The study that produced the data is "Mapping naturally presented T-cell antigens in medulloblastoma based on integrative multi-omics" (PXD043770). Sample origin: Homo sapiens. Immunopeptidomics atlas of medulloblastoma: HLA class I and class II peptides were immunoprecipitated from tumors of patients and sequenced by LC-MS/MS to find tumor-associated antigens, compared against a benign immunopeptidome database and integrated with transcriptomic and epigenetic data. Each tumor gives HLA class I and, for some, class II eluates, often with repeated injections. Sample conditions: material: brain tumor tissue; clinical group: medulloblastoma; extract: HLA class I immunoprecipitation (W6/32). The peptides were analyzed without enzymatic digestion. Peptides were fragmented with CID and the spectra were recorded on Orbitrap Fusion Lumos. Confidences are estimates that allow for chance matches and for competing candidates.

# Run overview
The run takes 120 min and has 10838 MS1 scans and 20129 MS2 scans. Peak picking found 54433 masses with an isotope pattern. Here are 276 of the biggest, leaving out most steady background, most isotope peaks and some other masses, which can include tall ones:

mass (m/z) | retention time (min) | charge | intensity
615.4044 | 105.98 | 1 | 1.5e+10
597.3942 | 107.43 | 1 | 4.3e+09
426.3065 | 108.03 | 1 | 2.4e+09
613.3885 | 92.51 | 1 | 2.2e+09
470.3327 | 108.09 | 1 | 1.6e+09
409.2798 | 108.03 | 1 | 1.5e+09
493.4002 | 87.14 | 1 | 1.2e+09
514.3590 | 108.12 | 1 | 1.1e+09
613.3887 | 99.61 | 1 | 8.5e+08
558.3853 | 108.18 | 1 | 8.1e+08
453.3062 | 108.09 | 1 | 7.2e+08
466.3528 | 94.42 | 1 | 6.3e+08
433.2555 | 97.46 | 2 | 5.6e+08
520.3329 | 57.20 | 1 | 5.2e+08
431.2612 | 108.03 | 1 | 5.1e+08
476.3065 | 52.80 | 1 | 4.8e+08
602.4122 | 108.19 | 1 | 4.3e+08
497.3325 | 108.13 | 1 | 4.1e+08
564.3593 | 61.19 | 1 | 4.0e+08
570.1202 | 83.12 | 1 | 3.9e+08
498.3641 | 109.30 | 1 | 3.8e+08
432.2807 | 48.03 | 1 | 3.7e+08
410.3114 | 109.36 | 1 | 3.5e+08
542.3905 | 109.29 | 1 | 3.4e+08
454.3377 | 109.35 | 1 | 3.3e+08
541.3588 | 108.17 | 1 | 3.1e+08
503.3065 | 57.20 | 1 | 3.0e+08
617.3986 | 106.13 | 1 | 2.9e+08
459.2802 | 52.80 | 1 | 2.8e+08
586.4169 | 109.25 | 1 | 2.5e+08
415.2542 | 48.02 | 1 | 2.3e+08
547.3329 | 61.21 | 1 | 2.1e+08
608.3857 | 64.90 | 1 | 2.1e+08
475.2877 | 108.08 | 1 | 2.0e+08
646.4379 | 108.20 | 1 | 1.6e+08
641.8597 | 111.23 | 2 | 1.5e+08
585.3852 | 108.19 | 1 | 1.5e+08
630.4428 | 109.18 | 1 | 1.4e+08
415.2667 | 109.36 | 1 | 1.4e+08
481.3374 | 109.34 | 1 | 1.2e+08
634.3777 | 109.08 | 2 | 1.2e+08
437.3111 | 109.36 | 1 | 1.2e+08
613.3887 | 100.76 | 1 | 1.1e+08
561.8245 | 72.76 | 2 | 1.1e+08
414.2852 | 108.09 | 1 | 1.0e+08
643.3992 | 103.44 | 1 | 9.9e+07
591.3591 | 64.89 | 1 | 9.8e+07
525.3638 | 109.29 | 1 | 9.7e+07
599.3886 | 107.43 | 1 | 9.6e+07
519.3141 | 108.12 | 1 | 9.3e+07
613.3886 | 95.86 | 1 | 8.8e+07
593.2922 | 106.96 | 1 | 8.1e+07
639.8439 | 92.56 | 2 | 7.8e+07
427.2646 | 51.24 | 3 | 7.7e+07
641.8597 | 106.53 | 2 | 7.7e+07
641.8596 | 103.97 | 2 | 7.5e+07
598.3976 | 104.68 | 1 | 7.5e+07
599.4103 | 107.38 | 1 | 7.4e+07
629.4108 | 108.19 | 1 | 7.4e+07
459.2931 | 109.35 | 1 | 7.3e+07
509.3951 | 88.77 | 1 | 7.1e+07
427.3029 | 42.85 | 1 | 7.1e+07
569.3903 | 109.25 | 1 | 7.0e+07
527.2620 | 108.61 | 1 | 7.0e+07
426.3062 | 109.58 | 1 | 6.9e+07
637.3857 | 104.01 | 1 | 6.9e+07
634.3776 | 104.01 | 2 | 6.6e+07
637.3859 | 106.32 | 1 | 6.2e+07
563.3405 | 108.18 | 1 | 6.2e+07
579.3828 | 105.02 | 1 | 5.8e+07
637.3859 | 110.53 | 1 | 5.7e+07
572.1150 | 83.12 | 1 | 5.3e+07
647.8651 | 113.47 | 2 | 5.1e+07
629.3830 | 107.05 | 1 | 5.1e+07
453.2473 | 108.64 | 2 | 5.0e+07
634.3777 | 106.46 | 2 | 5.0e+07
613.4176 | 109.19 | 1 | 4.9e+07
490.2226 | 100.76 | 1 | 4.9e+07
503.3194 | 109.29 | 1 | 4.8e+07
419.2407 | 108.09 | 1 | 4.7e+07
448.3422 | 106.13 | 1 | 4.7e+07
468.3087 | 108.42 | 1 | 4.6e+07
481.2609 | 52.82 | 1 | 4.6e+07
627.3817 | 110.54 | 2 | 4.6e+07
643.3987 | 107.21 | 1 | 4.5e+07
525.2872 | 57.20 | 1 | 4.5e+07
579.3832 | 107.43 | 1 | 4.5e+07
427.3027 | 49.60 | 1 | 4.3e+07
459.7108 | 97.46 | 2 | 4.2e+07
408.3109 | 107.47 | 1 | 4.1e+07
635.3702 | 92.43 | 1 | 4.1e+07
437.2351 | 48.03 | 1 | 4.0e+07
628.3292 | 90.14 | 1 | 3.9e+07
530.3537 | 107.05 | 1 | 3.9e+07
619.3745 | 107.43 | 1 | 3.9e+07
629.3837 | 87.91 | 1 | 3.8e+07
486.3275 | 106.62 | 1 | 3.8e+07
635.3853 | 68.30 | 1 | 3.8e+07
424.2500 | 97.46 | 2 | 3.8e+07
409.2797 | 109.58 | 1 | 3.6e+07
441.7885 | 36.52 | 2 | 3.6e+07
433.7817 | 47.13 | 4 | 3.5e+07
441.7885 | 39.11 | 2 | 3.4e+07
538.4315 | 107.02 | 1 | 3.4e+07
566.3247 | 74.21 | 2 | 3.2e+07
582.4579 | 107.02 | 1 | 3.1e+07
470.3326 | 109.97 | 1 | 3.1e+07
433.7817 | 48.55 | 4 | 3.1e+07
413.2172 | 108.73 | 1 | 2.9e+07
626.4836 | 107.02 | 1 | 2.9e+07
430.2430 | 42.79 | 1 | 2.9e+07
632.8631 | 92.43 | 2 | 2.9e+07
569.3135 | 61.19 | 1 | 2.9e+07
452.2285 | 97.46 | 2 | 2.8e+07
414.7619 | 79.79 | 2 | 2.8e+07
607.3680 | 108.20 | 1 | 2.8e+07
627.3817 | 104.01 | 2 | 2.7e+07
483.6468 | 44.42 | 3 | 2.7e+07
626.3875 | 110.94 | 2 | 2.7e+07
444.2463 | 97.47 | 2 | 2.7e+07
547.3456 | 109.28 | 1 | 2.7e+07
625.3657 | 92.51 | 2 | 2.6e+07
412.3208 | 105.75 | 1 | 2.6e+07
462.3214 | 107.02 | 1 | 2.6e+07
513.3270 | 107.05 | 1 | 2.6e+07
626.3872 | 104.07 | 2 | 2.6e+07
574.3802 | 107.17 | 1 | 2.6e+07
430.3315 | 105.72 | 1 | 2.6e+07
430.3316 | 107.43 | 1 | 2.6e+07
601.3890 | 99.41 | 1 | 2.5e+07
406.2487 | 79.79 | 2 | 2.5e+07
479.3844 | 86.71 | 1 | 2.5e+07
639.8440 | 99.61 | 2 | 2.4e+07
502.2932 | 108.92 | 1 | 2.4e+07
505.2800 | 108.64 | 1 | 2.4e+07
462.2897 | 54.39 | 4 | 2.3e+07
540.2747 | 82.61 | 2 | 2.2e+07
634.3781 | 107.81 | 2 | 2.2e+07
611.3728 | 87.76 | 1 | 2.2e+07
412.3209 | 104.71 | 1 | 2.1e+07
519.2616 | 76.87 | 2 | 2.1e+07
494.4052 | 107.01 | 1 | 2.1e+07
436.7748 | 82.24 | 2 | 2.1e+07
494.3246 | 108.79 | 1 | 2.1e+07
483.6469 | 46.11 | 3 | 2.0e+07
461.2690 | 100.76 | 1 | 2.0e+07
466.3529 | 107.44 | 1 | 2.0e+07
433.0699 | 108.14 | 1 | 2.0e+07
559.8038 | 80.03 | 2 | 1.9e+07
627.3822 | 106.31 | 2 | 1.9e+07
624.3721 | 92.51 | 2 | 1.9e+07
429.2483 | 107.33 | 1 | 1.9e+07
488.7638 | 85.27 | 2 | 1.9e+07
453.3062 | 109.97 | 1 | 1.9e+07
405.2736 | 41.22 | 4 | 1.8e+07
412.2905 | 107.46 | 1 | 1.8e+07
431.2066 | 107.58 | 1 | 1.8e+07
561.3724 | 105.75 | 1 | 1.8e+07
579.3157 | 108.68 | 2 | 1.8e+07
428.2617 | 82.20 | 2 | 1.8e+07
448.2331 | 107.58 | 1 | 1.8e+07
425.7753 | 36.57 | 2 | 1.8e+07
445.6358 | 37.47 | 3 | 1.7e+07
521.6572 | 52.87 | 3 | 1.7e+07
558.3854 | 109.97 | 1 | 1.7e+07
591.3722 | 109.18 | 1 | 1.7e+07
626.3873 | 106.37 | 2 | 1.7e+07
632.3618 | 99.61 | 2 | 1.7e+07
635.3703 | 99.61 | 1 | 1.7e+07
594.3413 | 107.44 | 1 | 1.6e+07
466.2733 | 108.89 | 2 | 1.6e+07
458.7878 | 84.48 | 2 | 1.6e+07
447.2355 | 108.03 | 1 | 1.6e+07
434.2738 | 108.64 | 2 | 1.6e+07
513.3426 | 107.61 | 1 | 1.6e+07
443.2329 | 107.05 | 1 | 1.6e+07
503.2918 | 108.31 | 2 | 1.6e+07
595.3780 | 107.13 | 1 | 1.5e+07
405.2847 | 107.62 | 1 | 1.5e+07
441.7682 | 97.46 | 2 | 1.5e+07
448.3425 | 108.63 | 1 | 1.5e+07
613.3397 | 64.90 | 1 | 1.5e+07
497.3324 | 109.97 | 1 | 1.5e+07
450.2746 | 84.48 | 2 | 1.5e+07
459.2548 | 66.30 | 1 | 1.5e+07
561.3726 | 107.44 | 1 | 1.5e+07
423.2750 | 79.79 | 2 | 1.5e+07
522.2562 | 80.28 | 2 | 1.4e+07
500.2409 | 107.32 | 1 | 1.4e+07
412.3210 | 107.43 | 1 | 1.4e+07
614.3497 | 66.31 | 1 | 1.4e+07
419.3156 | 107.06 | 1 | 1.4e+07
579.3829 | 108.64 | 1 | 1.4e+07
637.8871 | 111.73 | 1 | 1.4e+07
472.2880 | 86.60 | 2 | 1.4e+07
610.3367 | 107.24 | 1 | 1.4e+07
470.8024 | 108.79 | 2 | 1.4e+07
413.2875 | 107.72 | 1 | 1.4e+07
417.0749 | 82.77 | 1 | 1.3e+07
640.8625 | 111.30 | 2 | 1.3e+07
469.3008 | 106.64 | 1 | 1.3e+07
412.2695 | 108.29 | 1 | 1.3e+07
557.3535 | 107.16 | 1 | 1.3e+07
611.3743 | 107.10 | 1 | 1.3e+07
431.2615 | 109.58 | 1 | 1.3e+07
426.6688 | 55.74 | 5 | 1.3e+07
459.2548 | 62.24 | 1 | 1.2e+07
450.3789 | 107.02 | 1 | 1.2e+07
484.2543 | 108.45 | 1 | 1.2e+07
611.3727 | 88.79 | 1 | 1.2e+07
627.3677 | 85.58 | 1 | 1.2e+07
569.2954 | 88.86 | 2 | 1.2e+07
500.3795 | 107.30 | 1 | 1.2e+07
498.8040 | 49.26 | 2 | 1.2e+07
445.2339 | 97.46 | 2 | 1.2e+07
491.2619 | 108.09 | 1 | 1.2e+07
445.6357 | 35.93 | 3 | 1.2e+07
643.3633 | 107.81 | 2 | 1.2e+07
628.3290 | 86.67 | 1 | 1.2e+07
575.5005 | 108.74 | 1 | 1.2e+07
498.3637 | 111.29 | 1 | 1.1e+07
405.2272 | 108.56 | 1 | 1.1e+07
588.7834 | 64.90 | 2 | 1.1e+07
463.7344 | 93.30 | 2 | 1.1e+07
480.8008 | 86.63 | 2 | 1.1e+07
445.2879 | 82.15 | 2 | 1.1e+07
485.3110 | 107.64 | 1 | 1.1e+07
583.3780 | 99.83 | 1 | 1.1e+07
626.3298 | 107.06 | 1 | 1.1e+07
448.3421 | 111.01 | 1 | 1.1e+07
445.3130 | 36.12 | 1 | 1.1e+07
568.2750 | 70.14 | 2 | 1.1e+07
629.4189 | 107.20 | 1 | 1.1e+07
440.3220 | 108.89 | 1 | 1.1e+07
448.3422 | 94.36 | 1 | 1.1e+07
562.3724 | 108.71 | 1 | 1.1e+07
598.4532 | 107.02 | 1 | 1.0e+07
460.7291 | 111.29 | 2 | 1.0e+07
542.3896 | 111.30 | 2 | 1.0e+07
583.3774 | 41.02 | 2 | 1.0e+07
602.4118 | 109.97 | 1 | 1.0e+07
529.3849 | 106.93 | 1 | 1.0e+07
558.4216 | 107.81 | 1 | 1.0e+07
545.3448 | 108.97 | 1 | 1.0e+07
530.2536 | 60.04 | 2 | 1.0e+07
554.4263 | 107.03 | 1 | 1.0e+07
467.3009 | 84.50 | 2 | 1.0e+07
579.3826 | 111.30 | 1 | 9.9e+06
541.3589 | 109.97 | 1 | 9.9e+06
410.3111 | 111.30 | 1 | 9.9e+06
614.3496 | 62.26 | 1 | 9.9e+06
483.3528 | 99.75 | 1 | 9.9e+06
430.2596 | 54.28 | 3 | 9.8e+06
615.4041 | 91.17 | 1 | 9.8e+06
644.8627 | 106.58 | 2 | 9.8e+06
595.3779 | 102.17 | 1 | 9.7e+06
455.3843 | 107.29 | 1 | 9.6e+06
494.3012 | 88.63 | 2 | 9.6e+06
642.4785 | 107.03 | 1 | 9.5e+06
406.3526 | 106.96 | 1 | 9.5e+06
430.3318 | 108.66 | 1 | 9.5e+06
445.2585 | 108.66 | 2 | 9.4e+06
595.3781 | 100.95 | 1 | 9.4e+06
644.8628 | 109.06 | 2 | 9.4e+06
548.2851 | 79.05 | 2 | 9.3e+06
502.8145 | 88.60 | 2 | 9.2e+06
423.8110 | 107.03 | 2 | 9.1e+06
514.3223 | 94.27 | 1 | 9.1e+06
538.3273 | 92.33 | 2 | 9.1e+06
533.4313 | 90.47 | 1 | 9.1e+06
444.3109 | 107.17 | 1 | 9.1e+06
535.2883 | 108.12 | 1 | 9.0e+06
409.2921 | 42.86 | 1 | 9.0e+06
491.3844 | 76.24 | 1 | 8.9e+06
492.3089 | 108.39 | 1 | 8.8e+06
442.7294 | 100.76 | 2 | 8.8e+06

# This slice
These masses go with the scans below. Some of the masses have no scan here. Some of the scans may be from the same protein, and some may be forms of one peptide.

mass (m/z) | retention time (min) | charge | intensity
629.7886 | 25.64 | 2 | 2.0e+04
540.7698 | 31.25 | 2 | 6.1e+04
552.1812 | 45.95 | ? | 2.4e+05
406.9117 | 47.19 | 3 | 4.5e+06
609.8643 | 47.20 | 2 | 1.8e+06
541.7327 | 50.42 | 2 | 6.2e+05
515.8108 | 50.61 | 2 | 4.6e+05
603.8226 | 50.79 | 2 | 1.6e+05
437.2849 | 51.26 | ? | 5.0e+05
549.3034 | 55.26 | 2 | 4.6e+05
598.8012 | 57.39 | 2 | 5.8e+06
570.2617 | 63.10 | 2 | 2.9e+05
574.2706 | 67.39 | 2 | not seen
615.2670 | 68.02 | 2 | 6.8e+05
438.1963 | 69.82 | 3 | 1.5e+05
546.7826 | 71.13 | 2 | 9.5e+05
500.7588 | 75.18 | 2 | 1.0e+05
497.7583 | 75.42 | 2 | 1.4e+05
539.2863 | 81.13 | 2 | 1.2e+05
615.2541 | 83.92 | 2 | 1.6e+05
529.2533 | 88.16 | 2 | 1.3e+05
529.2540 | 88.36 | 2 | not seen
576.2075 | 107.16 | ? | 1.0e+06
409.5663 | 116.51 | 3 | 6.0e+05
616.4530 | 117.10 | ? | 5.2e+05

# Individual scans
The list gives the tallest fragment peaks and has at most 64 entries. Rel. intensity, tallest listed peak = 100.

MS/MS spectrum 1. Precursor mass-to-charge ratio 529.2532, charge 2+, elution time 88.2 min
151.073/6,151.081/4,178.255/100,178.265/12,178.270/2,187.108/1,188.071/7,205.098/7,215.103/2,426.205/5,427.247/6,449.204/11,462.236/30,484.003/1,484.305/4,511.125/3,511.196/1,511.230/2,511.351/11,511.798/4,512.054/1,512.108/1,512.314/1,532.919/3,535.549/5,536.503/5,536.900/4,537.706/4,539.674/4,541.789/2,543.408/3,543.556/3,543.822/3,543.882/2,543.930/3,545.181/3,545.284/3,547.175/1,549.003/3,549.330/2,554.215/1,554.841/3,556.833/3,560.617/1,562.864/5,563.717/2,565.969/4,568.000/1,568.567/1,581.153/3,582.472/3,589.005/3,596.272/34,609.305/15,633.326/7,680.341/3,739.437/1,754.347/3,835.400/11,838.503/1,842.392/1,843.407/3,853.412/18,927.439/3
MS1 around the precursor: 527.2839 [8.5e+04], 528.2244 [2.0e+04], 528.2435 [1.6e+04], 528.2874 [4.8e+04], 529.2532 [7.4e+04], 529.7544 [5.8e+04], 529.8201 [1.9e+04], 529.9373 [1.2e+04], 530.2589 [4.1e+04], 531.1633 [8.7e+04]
Fragment annotation:
205.098	y1 +W
462.236	y4 +GTV
609.305	y5 +F
680.341	y6 +A
843.407	y7 +Y
215.103	b2 +DV
449.204	b4 +YA
596.272	b5 +F
754.347	b7 +GT
853.412	b8 +V
835.400	b8-H2O
187.108	a2
Possible identities: {"DVYAFGTVW": 0.99}
Source protein: Kinase suppressor of Ras 1 (KSR1, Q8IVT5)

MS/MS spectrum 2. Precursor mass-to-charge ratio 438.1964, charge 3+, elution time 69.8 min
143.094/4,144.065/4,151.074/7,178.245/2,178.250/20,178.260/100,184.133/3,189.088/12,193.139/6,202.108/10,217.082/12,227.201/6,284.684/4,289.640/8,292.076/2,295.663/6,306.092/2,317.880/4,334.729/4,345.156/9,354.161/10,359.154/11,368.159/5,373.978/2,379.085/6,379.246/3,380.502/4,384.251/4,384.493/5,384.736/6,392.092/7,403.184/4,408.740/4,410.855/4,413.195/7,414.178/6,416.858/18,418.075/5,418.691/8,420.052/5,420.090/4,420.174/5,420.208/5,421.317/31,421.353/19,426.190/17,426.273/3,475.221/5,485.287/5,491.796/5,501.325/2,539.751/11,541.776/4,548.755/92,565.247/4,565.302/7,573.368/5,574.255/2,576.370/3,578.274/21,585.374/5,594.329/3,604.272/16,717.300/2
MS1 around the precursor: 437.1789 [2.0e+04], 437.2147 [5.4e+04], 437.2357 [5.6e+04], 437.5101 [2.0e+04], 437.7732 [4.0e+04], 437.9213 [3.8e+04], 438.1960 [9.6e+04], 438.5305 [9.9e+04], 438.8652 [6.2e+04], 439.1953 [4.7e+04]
Fragment annotation:
578.274	y4
289.640	y4(2+)
475.221	y7(2+) +HSF
548.755	y8(2+) +F
217.082	b2 +DT
368.159	b6(2+)
574.255	b9(2+) +FQH
413.195	y3-H2O
414.178	y3-NH3
539.751	y8-H2O(2+)
717.300	b6-H2O
359.154	b6-H2O(2+)
565.247	b9-H2O(2+)
189.088	a2
Possible identities: {"DTFHSFFQHF": 0.90}
Source protein: Telomeric repeat-binding factor 1 (TERF1, P54274)

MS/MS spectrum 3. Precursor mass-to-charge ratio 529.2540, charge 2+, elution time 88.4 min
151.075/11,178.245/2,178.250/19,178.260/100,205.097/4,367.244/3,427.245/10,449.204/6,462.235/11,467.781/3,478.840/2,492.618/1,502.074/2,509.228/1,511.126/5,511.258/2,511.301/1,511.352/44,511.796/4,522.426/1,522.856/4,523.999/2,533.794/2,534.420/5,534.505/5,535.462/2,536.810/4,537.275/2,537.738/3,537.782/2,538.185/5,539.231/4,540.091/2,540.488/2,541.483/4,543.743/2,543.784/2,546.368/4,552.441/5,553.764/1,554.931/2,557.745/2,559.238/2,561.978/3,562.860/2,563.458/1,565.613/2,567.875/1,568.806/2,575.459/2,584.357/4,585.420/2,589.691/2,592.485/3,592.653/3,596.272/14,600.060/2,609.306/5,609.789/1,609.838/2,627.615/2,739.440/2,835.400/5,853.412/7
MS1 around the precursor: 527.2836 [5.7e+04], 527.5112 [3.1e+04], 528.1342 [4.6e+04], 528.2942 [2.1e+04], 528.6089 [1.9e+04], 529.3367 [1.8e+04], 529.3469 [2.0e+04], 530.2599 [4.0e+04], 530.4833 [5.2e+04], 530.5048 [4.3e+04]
Same precursor as scan 1 and at about the same time. Recurring here: that scan's b4, b5, b8, y1, y4 and y5.
Fragment annotation:
205.097	y1 +W
462.235	y4 +GTV
609.306	y5 +F
449.204	b4
596.272	b5 +F
853.412	b8 +GTV
835.400	b8-H2O
Possible identities: {"DVYAFGTVW": 0.90}
Source protein: Kinase suppressor of Ras 1 (KSR1, Q8IVT5)

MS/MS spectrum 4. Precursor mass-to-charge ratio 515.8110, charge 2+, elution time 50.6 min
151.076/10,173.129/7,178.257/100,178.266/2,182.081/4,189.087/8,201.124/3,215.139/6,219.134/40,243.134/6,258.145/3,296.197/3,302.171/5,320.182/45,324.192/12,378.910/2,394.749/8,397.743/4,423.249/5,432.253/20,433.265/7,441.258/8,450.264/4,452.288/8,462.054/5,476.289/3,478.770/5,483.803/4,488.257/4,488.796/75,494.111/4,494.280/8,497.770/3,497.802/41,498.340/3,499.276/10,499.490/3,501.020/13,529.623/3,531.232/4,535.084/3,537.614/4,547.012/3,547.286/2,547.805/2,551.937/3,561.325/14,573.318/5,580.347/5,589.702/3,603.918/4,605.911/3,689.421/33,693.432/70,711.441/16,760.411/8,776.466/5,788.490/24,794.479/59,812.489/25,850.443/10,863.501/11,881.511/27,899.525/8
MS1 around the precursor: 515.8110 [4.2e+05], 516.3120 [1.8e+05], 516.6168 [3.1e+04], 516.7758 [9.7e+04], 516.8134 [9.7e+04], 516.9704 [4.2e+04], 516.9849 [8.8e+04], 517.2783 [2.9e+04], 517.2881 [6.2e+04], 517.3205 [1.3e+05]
Fragment annotation:
219.134	y2 +SI
320.182	y3 +T
433.265	y4 +I
561.325	y5 +Q
689.421	y6 +K
788.490	y7 +V
394.749	y7(2+)
243.134	b2 +EI
711.441	b6
812.489	b7 +T
899.525	b8 +S
450.264	b8(2+)
201.124	y2-H2O
302.171	y3-H2O
324.192	b3-H2O
452.288	b4-H2O
580.347	b5-H2O
693.432	b6-H2O
794.479	b7-H2O
397.743	b7-H2O(2+)
881.511	b8-H2O
441.258	b8-H2O(2+)
215.139	a2
189.087	internal TS
Possible identities: {"EIVKQITSI": 0.99}
Source protein: Small ribosomal subunit protein uS10 (RPS20, P60866)

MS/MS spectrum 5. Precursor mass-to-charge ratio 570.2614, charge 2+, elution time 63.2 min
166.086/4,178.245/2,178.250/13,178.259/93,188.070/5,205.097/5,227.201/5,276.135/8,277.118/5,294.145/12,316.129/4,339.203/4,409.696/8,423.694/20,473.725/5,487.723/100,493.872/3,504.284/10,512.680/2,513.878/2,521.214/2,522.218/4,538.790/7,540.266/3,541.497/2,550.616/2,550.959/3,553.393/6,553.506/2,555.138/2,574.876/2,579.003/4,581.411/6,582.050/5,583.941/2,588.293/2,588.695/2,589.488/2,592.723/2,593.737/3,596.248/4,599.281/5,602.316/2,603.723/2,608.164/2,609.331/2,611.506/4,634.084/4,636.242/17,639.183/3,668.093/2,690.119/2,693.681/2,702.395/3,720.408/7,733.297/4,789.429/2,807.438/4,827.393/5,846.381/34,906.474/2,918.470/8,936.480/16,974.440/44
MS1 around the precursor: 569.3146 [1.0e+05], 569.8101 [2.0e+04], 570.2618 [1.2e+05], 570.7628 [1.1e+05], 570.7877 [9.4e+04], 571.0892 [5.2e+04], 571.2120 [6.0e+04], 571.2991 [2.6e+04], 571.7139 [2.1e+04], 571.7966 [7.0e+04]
Fragment annotation:
166.086	y1 +F
294.145	y2 +Q
504.284	y4 +PL
521.214	b4
636.242	b5 +D
733.297	b6 +P
846.381	b7 +L
423.694	b7(2+)
974.440	b8 +Q
487.723	b8(2+)
276.135	y2-H2O
277.118	y2-NH3
339.203	internal PLQ
Possible identities: {"GHYYDPLQF": 0.99}
Source protein: Protein CASC3 (CASC3, O15234)

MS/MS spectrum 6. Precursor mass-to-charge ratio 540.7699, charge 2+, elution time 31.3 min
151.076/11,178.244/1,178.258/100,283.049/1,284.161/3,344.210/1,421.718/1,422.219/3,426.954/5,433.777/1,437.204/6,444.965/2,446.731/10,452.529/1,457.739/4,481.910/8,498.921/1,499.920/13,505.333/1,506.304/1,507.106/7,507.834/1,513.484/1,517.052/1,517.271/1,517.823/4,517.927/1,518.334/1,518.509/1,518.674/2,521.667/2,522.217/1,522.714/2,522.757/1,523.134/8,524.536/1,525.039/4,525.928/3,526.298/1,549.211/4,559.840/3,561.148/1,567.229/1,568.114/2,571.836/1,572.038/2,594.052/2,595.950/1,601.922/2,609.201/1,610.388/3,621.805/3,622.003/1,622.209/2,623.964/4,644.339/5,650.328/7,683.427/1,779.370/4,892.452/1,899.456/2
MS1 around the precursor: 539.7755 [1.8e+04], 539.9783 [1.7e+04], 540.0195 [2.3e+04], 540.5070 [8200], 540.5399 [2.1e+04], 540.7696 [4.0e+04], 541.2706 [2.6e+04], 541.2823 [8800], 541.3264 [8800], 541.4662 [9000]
Fragment annotation:
437.204	y4
650.328	y6 +GR
779.370	y7 +E
892.452	y8 +L
446.731	y8(2+)
644.339	b6
899.456	b9 +PSA
284.161	b3-H2O
Possible identities: {"STLEGRPSAY": 0.90}
Source protein: Laminin subunit gamma-3 (LAMC3, Q9Y6N6) (or a close relative)

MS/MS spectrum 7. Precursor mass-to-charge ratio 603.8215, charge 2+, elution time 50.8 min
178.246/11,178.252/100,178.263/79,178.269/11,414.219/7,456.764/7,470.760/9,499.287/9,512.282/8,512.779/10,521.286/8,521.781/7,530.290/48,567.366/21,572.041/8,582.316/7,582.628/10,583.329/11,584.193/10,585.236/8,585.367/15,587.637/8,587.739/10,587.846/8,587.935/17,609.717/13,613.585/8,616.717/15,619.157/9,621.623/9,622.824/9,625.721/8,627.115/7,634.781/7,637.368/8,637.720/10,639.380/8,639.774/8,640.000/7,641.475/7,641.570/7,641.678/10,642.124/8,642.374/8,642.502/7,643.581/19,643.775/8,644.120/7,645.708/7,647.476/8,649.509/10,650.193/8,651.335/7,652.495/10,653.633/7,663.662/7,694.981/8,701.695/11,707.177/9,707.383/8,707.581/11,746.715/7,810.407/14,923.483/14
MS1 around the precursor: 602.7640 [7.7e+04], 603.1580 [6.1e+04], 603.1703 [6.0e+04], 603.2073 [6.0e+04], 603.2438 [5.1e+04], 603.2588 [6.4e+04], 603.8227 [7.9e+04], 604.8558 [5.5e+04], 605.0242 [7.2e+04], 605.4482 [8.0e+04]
Fragment annotation: none made
Possible identities: no peptide assigned

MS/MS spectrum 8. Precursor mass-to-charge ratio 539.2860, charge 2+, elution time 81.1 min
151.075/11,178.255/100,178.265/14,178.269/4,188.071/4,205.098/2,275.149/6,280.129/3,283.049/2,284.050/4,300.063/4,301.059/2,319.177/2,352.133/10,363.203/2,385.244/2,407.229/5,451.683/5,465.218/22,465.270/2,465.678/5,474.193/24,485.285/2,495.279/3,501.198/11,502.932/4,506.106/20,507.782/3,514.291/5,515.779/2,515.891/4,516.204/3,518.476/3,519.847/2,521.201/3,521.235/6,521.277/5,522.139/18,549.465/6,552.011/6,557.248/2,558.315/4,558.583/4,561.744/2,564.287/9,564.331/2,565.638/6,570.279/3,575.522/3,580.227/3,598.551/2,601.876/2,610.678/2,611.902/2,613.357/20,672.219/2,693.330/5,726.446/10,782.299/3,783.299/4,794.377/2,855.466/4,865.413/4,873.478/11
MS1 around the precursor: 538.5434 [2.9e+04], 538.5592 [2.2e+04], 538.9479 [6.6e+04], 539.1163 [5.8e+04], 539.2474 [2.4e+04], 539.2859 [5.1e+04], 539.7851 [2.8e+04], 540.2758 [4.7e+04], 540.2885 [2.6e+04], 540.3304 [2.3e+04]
Fragment annotation:
205.098	y1 +W
352.133	y2 +M[+15.9949]
465.218	y3 +L
564.287	y4 +V
693.330	y5 +E
794.377	y6 +T
865.413	y7 +A
385.244	b4
514.291	b5 +E
613.357	b6 +V
726.446	b7 +L
873.478	b8 +M[+15.9949]
855.466	b8-H2O
Possible identities: {"LVATEVLM[+15.9949]W": 0.99}
Source protein: ATP synthase F(0) complex subunit g, mitochondrial (ATP5MG, O75964)

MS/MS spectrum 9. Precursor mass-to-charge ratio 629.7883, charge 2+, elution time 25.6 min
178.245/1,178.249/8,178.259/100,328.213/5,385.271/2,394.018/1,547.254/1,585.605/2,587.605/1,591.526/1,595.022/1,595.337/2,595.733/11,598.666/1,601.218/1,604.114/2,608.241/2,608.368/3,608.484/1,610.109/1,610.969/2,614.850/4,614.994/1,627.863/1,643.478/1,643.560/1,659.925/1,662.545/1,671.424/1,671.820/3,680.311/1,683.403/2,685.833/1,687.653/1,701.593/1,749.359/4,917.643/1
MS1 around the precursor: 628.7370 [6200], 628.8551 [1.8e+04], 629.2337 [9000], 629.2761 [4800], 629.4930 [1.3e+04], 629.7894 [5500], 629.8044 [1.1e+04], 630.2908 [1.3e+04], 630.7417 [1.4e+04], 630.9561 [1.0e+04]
Fragment annotation: none made
Possible identities: not identified

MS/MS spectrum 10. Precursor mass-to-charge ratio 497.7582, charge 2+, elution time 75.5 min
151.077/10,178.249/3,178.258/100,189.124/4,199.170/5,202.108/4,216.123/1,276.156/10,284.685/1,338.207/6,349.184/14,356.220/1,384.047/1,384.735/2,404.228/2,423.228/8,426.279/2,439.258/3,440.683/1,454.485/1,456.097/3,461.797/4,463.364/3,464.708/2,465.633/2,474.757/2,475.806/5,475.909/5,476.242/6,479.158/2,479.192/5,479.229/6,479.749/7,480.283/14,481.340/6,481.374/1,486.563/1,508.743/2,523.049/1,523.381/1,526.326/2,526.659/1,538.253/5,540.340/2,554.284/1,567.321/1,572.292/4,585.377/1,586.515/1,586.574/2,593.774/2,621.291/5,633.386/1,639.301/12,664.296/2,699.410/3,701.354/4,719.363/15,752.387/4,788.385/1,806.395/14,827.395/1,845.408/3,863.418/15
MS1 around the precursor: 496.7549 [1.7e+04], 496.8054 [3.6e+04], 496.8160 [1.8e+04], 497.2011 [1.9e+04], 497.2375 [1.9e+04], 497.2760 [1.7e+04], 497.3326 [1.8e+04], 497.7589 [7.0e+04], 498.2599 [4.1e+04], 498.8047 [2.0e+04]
Fragment annotation:
189.124	y2 +GI
276.156	y3 +S
423.228	y4 +F
538.253	y5 +D
639.301	y6 +T
752.387	y7 +I
356.220	b3 +EII
572.292	b5 +TD
719.363	b6 +F
806.395	b7 +S
863.418	b8 +G
621.291	y6-H2O
338.207	b3-H2O
439.258	b4-H2O
554.284	b5-H2O
701.354	b6-H2O
788.385	b7-H2O
845.408	b8-H2O
Possible identities: {"EIITDFSGI": 0.99}
Source protein: General transcription factor 3C polypeptide 3 (GTF3C3, Q9Y5Q9)

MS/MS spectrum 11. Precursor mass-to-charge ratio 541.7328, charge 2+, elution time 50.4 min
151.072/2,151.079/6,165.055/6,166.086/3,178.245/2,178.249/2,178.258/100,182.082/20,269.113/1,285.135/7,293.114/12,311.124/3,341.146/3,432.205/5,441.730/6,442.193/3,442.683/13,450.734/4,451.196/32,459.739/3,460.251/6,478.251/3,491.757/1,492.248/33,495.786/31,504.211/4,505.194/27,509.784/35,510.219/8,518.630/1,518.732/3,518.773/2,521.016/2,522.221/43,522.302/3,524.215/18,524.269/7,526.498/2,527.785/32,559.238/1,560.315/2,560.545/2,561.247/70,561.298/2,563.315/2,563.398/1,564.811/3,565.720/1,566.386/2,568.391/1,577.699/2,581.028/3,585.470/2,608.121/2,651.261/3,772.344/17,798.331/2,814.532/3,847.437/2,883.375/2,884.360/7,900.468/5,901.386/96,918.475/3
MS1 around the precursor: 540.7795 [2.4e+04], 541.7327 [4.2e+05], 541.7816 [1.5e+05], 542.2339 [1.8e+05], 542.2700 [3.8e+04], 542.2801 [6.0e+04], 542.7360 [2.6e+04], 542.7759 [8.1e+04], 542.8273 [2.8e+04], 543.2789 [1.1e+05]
Fragment annotation:
182.082	y1 +Y
311.124	y2 +E
522.221	y4 +PN
651.261	y5 +E
798.331	y6 +F
285.135	b2 +FH
432.205	b3 +F
561.247	b4 +E
772.344	b6 +PN
901.386	b7 +E
451.196	b7(2+)
293.114	y2-H2O
504.211	y4-H2O
505.194	y4-NH3
883.375	b7-H2O
884.360	b7-NH3
442.193	b7-H2O(2+)
442.683	b7-NH3(2+)
341.146	internal EPN
Possible identities: {"FHFEPNEY": 0.99}
Source protein: Nucleosome assembly protein 1-like 1 (NAP1L1, P55209)

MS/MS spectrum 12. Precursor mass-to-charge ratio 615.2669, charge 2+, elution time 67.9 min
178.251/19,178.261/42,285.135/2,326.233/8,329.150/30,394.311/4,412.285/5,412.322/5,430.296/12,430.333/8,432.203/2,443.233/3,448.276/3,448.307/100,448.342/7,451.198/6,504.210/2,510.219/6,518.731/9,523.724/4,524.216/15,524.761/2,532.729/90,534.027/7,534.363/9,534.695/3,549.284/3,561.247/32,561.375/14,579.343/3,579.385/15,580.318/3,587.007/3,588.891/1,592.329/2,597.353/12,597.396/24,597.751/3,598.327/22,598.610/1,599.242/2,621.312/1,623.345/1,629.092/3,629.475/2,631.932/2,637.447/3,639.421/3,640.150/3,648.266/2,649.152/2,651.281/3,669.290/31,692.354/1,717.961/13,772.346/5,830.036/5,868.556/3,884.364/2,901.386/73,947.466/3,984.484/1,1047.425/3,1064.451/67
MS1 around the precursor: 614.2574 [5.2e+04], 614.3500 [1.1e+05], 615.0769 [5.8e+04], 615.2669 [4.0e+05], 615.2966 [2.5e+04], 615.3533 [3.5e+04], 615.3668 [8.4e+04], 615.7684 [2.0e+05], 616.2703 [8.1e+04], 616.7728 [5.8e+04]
Relative to scan 11, this peptide measures about 147.07 Da heavier. The peaks in common include that scan's b2, b3, b4, b6, b7 and b7(2+). Moved by the same mass: that scan's y1 to 329.150 (y2 here), y4 to 669.290 (y5 here).
Fragment annotation:
329.150	y2 +YF
669.290	y5 +PNE
285.135	b2 +FH
432.203	b3 +F
561.247	b4 +E
772.346	b6 +PN
901.386	b7 +E
451.198	b7(2+)
1064.451	b8 +Y
532.729	b8(2+)
651.281	y5-H2O
884.364	b7-NH3
1047.425	b8-NH3
523.724	b8-H2O(2+)
524.216	b8-NH3(2+)
504.210	internal PNEY
Possible identities: {"FHFEPNEYF": 0.99}
Source protein: Nucleosome assembly protein 1-like 1 (NAP1L1, P55209)

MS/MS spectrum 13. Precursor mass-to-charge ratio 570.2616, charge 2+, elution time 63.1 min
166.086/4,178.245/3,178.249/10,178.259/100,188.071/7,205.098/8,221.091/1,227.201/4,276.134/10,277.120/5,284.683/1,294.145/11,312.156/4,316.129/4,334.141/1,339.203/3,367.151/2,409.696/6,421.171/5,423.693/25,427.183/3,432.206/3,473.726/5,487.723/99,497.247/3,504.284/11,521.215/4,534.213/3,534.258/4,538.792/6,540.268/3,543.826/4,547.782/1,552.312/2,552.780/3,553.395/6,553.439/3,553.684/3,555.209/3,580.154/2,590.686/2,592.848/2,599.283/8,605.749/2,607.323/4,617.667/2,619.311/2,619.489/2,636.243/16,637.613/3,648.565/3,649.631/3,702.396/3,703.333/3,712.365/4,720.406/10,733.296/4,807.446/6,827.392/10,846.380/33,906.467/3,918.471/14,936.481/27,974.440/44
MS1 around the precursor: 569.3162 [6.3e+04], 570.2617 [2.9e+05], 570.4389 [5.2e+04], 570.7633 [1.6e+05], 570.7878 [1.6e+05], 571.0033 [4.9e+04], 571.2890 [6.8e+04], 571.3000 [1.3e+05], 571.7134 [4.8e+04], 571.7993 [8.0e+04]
Same precursor as scan 5 and at about the same time. The peaks in common include scan 5's b6, b7, b7(2+), b8, b8(2+), y1, y2 and y4.
Fragment annotation:
166.086	y1 +F
294.145	y2 +Q
504.284	y4 +PL
619.311	y5 +D
521.215	b4
636.243	b5 +D
733.296	b6 +P
367.151	b6(2+)
846.380	b7 +L
423.693	b7(2+)
974.440	b8 +Q
487.723	b8(2+)
276.134	y2-H2O
277.120	y2-NH3
339.203	internal PLQ
Possible identities: {"GHYYDPLQF": 0.99}
Source protein: Protein CASC3 (CASC3, O15234)

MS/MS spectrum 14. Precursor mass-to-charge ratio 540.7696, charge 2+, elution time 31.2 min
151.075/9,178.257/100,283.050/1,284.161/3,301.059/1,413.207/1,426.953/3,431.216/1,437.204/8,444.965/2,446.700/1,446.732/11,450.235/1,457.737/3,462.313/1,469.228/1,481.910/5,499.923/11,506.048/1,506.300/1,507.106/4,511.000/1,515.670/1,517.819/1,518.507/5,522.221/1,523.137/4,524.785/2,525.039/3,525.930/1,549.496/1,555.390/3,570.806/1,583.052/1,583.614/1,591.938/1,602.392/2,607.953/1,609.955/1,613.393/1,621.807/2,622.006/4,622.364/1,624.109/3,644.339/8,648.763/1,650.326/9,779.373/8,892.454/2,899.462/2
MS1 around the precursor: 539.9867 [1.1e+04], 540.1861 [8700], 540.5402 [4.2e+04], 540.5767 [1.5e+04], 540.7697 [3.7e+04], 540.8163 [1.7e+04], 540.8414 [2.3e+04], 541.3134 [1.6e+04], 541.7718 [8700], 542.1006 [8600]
Same precursor as scan 6 and at about the same time. Shared peaks include scan 6's b6, b9, y4, y6, y7, y8 and y8(2+).
Fragment annotation:
437.204	y4
650.326	y6 +GR
779.373	y7 +E
892.454	y8 +L
446.732	y8(2+)
431.216	b4
644.339	b6 +GR
899.462	b9 +PSA
450.235	b9(2+)
284.161	b3-H2O
413.207	b4-H2O
Possible identities: {"STLEGRPSAY": 0.99}
Source protein: Laminin subunit gamma-3 (LAMC3, Q9Y6N6) (or a close relative)

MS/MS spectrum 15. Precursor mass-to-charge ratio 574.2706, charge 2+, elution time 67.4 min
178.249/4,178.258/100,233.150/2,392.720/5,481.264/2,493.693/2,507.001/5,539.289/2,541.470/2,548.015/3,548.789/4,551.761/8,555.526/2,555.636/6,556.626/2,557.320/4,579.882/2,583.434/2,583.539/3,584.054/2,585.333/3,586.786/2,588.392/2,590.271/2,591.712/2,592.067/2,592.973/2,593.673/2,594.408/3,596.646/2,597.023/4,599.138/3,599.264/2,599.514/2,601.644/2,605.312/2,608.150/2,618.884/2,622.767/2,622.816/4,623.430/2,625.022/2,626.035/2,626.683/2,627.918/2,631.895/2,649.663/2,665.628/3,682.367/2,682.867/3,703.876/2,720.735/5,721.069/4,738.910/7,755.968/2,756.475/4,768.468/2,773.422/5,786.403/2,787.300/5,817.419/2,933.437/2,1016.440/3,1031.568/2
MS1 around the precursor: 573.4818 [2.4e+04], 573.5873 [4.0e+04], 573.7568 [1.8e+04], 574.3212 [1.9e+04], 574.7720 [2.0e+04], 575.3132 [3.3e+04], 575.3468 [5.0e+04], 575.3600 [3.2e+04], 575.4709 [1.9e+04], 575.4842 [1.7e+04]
Fragment annotation:
233.150	y2 +TL
786.403	y6
933.437	y7 +M[+15.9949]
787.300	b6
1016.440	b8 +KT
Possible identities: {"DVM[+15.9949]DFYKTL": 0.90}
Source protein: Glucocorticoid receptor (NR3C1, P04150)

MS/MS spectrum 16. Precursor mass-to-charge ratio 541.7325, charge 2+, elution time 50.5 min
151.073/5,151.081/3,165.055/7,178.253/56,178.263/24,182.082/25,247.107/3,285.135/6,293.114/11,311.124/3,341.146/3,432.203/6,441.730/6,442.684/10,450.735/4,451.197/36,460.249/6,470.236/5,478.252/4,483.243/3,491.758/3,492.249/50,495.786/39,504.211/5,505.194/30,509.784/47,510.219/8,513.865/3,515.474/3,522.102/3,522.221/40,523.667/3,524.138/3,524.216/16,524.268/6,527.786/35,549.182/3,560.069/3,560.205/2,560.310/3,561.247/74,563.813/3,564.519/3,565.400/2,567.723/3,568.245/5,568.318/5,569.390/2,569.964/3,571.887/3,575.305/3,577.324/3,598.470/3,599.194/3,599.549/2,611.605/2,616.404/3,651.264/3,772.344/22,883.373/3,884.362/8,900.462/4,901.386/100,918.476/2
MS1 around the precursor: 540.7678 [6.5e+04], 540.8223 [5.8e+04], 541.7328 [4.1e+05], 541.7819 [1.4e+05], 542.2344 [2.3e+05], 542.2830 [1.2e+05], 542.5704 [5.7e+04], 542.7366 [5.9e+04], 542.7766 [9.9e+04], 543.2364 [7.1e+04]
Same precursor as scan 11 and at about the same time. Shared peaks include scan 11's b4, b6, b7, b7(2+), y1, y2, y4 and y5.
Fragment annotation:
182.082	y1 +Y
311.124	y2 +E
522.221	y4 +PN
651.264	y5 +E
285.135	b2 +FH
432.203	b3 +F
561.247	b4 +E
772.344	b6 +PN
901.386	b7 +E
451.197	b7(2+)
293.114	y2-H2O
504.211	y4-H2O
505.194	y4-NH3
883.373	b7-H2O
884.362	b7-NH3
442.684	b7-NH3(2+)
341.146	internal EPN
Possible identities: {"FHFEPNEY": 0.99}
Source protein: Nucleosome assembly protein 1-like 1 (NAP1L1, P55209)

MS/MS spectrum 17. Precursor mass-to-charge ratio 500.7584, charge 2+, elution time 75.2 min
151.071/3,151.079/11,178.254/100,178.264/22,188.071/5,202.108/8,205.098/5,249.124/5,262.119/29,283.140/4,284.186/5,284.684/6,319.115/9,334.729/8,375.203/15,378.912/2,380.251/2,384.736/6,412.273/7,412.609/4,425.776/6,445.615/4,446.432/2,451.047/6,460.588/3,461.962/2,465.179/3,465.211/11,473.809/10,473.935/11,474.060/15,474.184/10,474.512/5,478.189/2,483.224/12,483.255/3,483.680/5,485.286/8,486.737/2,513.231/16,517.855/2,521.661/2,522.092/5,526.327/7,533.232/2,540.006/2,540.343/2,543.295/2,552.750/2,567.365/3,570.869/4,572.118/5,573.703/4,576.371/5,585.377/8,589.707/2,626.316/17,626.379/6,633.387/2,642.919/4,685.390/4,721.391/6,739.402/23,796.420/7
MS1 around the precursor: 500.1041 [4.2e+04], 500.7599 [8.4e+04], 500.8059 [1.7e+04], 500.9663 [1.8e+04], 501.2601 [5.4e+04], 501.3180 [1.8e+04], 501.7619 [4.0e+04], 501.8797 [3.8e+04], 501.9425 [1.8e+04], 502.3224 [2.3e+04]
Fragment annotation:
205.098	y1 +W
262.119	y2 +G
375.203	y3 +L
513.231	b5
626.316	b6 +I
739.402	b7 +L
796.420	b8 +G
721.391	b7-H2O
283.140	internal PGQ
Possible identities: {"ETPGQILGW": 0.98}
Source protein: NF-kappa-B inhibitor-like protein 1 (NFKBIL1, Q9UBC1)

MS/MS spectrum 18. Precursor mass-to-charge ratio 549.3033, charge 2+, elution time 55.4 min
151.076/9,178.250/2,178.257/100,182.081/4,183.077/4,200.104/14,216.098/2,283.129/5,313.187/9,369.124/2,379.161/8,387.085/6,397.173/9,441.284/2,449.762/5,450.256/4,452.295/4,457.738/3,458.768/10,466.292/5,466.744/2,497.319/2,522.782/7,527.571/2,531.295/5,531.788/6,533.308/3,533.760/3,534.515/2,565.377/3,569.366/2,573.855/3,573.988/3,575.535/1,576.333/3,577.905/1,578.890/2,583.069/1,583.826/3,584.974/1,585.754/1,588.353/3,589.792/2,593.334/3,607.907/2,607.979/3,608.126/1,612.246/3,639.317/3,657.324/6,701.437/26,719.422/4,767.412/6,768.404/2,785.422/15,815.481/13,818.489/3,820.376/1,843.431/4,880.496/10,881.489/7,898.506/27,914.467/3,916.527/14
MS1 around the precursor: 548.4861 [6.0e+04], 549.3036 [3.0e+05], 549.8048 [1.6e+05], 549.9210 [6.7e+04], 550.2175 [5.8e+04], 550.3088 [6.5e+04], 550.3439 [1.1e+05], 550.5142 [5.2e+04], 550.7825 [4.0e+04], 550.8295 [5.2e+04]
Fragment annotation:
182.081	y1 +Y
283.129	y2 +T
397.173	y3 +N
657.324	y5 +FL
785.422	y6 +K
898.506	y7 +I
449.762	y7(2+)
200.104	b2 +AQ
313.187	b3 +I
441.284	b4 +K
588.353	b5 +F
701.437	b6 +L
815.481	b7 +N
916.527	b8 +T
458.768	b8(2+)
379.161	y3-H2O
639.317	y5-H2O
767.412	y6-H2O
880.496	y7-H2O
183.077	b2-NH3
450.256	b8-NH3(2+)
216.098	internal NT
Possible identities: {"AQIKFLNTY": 0.99}
Source protein: Paraneoplastic antigen Ma1 (PNMA1, Q8ND90)

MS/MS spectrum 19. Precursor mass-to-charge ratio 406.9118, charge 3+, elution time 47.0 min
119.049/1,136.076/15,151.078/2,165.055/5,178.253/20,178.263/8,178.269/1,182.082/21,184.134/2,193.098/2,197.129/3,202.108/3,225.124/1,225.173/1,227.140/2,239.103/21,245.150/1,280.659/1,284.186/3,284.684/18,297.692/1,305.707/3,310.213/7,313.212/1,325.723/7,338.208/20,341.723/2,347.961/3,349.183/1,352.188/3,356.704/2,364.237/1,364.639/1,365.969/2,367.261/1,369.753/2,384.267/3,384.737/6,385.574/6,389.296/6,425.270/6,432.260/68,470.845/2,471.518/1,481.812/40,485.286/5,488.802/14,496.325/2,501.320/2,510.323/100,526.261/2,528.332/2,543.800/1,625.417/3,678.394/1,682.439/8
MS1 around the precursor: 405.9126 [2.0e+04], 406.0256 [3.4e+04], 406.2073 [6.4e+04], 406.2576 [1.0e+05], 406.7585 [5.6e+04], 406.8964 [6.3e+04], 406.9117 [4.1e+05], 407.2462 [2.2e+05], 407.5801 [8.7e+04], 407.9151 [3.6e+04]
Fragment annotation:
182.082	y1 +Y
239.103	y2 +G
352.188	y3 +I
678.394	y6 +RGI
432.260	y8(2+) +GK
488.802	y9(2+) +I
225.124	b2-H2O
338.208	b3-H2O
425.270	b8-H2O(2+)
481.812	b9-H2O(2+)
510.323	b10-H2O(2+)
136.076	immonium Y
Possible identities: {"EIIGKRGIIGY": 0.99}
Source protein: ATP synthase F(0) complex subunit g, mitochondrial (ATP5MG, O75964)

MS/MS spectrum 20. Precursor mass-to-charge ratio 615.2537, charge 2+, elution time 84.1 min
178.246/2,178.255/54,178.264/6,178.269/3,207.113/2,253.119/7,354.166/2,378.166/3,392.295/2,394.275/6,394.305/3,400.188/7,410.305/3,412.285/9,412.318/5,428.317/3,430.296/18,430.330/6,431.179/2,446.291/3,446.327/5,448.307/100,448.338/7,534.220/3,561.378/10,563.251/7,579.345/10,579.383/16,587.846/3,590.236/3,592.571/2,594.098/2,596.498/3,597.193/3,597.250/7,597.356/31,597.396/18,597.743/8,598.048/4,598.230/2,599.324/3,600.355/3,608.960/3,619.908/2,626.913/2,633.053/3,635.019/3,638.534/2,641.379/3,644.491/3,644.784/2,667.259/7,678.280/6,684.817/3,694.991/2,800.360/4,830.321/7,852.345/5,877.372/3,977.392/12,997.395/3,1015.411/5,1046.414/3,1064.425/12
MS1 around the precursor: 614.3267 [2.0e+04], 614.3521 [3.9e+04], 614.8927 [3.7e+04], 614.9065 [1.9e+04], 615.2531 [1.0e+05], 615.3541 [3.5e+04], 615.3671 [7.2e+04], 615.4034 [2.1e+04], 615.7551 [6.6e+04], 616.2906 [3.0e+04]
Fragment annotation:
253.119	y2 +SF
400.188	y3 +F
563.251	y4 +Y
678.280	y5 +D
852.345	y7 +SS
1015.411	y8 +Y
378.166	b3 +DVY
667.259	b6 +SSD
830.321	b7 +Y
977.392	b8 +F
1064.425	b9 +S
997.395	y8-H2O
534.220	b5-H2O
1046.414	b9-H2O
Possible identities: {"DVYSSDYFSF": 0.99}
Source protein: Ubiquitin carboxyl-terminal hydrolase 24 (USP24, Q9UPU5)

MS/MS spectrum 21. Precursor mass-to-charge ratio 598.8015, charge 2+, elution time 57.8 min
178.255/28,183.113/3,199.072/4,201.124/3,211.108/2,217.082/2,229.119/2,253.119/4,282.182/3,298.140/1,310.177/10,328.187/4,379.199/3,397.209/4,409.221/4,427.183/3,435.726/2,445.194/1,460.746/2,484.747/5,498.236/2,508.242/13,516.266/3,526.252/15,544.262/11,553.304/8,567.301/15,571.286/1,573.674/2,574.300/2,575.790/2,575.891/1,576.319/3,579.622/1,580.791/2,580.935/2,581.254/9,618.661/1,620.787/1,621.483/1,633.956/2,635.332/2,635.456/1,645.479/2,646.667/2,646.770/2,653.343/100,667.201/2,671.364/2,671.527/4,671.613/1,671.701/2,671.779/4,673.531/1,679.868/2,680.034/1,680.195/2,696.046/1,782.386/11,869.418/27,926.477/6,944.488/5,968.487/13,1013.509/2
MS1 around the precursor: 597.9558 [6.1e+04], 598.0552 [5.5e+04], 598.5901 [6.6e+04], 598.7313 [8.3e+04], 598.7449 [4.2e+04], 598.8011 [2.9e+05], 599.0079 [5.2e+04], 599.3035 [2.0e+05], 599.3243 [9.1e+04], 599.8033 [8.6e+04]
Fragment annotation:
253.119	y2 +SF
409.221	y3 +R
653.343	y5 +PF
782.386	y6 +E
869.418	y7 +S
968.487	y8 +V
484.747	y8(2+)
229.119	b2 +EV
328.187	b3 +V
544.262	b5 +SE
944.488	b8 +PFR
516.266	b9(2+) +S
635.332	y5-H2O
211.108	b2-H2O
310.177	b3-H2O
397.209	b4-H2O
526.252	b5-H2O
926.477	b8-H2O
1013.509	b9-H2O
201.124	a2
199.072	internal SE-H2O
217.082	internal SE
Possible identities: {"EVVSEPFRSF": 0.99}
Source protein: 26S proteasome non-ATPase regulatory subunit 2 (PSMD2, Q13200)

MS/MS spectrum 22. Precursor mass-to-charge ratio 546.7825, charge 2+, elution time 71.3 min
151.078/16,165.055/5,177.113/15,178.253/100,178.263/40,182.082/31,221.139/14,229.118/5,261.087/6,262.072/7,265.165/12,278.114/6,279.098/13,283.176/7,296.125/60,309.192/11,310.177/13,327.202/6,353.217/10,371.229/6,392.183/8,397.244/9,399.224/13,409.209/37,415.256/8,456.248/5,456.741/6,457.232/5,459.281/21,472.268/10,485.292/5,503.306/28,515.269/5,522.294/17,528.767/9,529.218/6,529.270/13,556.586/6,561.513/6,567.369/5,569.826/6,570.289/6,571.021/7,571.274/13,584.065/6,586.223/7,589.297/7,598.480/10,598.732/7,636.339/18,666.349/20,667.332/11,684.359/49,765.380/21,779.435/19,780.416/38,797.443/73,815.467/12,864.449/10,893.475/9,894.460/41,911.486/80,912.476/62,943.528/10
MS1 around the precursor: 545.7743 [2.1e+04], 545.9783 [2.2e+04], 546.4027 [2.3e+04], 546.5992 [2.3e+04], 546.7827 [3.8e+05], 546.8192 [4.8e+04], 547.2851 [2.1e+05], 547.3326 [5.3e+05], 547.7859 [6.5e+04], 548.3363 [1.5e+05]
Fragment annotation:
182.082	y1 +Y
296.125	y2 +N
409.209	y3 +L
522.294	y4 +L
636.339	y5 +N
765.380	y6 +E
864.449	y7 +V
229.118	b2 +EV
457.232	b4 +VE
571.274	b5 +N
684.359	b6 +L
797.443	b7 +L
911.486	b8 +N
278.114	y2-H2O
279.098	y2-NH3
392.183	y3-NH3
310.177	b3-H2O
666.349	b6-H2O
667.332	b6-NH3
779.435	b7-H2O
780.416	b7-NH3
893.475	b8-H2O
894.460	b8-NH3
456.248	internal VENL
Possible identities: {"EVVENLLNY": 0.99}
Source protein: Glucocorticoid receptor (NR3C1, P04150)

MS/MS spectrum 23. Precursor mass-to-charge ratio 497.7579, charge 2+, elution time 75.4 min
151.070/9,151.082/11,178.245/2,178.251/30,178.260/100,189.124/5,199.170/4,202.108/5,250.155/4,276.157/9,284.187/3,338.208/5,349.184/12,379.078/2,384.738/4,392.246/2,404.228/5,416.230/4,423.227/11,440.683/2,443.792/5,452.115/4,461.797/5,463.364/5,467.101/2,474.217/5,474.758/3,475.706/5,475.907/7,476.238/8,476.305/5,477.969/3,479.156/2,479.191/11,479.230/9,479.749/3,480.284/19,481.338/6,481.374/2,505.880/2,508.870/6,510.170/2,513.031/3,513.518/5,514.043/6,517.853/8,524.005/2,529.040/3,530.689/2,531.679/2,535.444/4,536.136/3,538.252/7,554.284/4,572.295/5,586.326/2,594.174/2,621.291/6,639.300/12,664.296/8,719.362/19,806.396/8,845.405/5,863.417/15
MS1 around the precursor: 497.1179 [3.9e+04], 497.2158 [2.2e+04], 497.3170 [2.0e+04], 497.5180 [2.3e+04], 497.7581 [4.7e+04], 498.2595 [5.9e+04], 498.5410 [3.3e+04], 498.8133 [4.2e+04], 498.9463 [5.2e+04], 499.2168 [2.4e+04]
Same precursor as scan 10 and at about the same time. Shared peaks include scan 10's b6, b7, b8, y2, y3, y4, y5 and y6.
Fragment annotation:
189.124	y2 +GI
276.157	y3 +S
423.227	y4 +F
538.252	y5 +D
639.300	y6 +T
572.295	b5
719.362	b6 +F
806.396	b7 +S
863.417	b8 +G
621.291	y6-H2O
338.208	b3-H2O
554.284	b5-H2O
845.405	b8-H2O
Possible identities: {"EIITDFSGI": 0.99}
Source protein: General transcription factor 3C polypeptide 3 (GTF3C3, Q9Y5Q9)

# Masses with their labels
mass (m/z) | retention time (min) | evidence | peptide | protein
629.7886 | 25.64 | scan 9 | unknown | -
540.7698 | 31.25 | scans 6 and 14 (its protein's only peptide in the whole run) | STLEGRPSAY | LAMC3 (or a close relative) (rests on one peptide)
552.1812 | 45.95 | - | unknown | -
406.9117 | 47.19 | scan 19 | EIIGKRGIIGY | ATP5MG
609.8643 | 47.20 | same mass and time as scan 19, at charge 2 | EIIGKRGIIGY | ATP5MG
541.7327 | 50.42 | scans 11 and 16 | FHFEPNEY | NAP1L1
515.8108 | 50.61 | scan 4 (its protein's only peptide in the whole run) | EIVKQITSI | RPS20 (rests on one peptide)
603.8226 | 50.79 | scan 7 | unknown | -
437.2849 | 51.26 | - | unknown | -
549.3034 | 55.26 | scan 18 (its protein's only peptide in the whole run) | AQIKFLNTY | PNMA1 (rests on one peptide)
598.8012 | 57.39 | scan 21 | EVVSEPFRSF | PSMD2
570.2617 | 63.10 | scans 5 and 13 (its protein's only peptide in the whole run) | GHYYDPLQF | CASC3 (rests on one peptide)
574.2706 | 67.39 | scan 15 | DVM[+15.9949]DFYKTL | NR3C1
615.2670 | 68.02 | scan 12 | FHFEPNEYF | NAP1L1
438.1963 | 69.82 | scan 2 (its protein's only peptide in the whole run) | DTFHSFFQHF | TERF1 (rests on one peptide)
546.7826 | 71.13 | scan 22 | EVVENLLNY | NR3C1
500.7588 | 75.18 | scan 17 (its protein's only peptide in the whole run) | ETPGQILGW | NFKBIL1 (rests on one peptide)
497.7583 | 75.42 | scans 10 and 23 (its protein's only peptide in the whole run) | EIITDFSGI | GTF3C3 (rests on one peptide)
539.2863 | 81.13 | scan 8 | LVATEVLM[+15.9949]W | ATP5MG
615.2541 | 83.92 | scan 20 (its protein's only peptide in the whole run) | DVYSSDYFSF | USP24 (rests on one peptide)
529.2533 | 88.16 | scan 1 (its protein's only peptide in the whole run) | DVYAFGTVW | KSR1 (rests on one peptide)
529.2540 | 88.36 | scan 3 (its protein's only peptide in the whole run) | DVYAFGTVW | KSR1 (rests on one peptide)
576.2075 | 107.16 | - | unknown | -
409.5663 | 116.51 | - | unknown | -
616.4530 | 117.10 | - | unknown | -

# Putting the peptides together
- Scans 8 and 19: 2 peptides of ATP synthase F(0) complex subunit g, mitochondrial (ATP5MG, O75964). These scans cover residues 78-86 and 91-101 of its 103 residues.
- Scans 11, 12 and 16: 2 peptides of Nucleosome assembly protein 1-like 1 (NAP1L1, P55209). These scans cover residues 216-224 of its 391 residues.
- Scans 15 and 22: 2 peptides of Glucocorticoid receptor (NR3C1, P04150). These scans cover residues 25-33 and 727-735 of its 777 residues.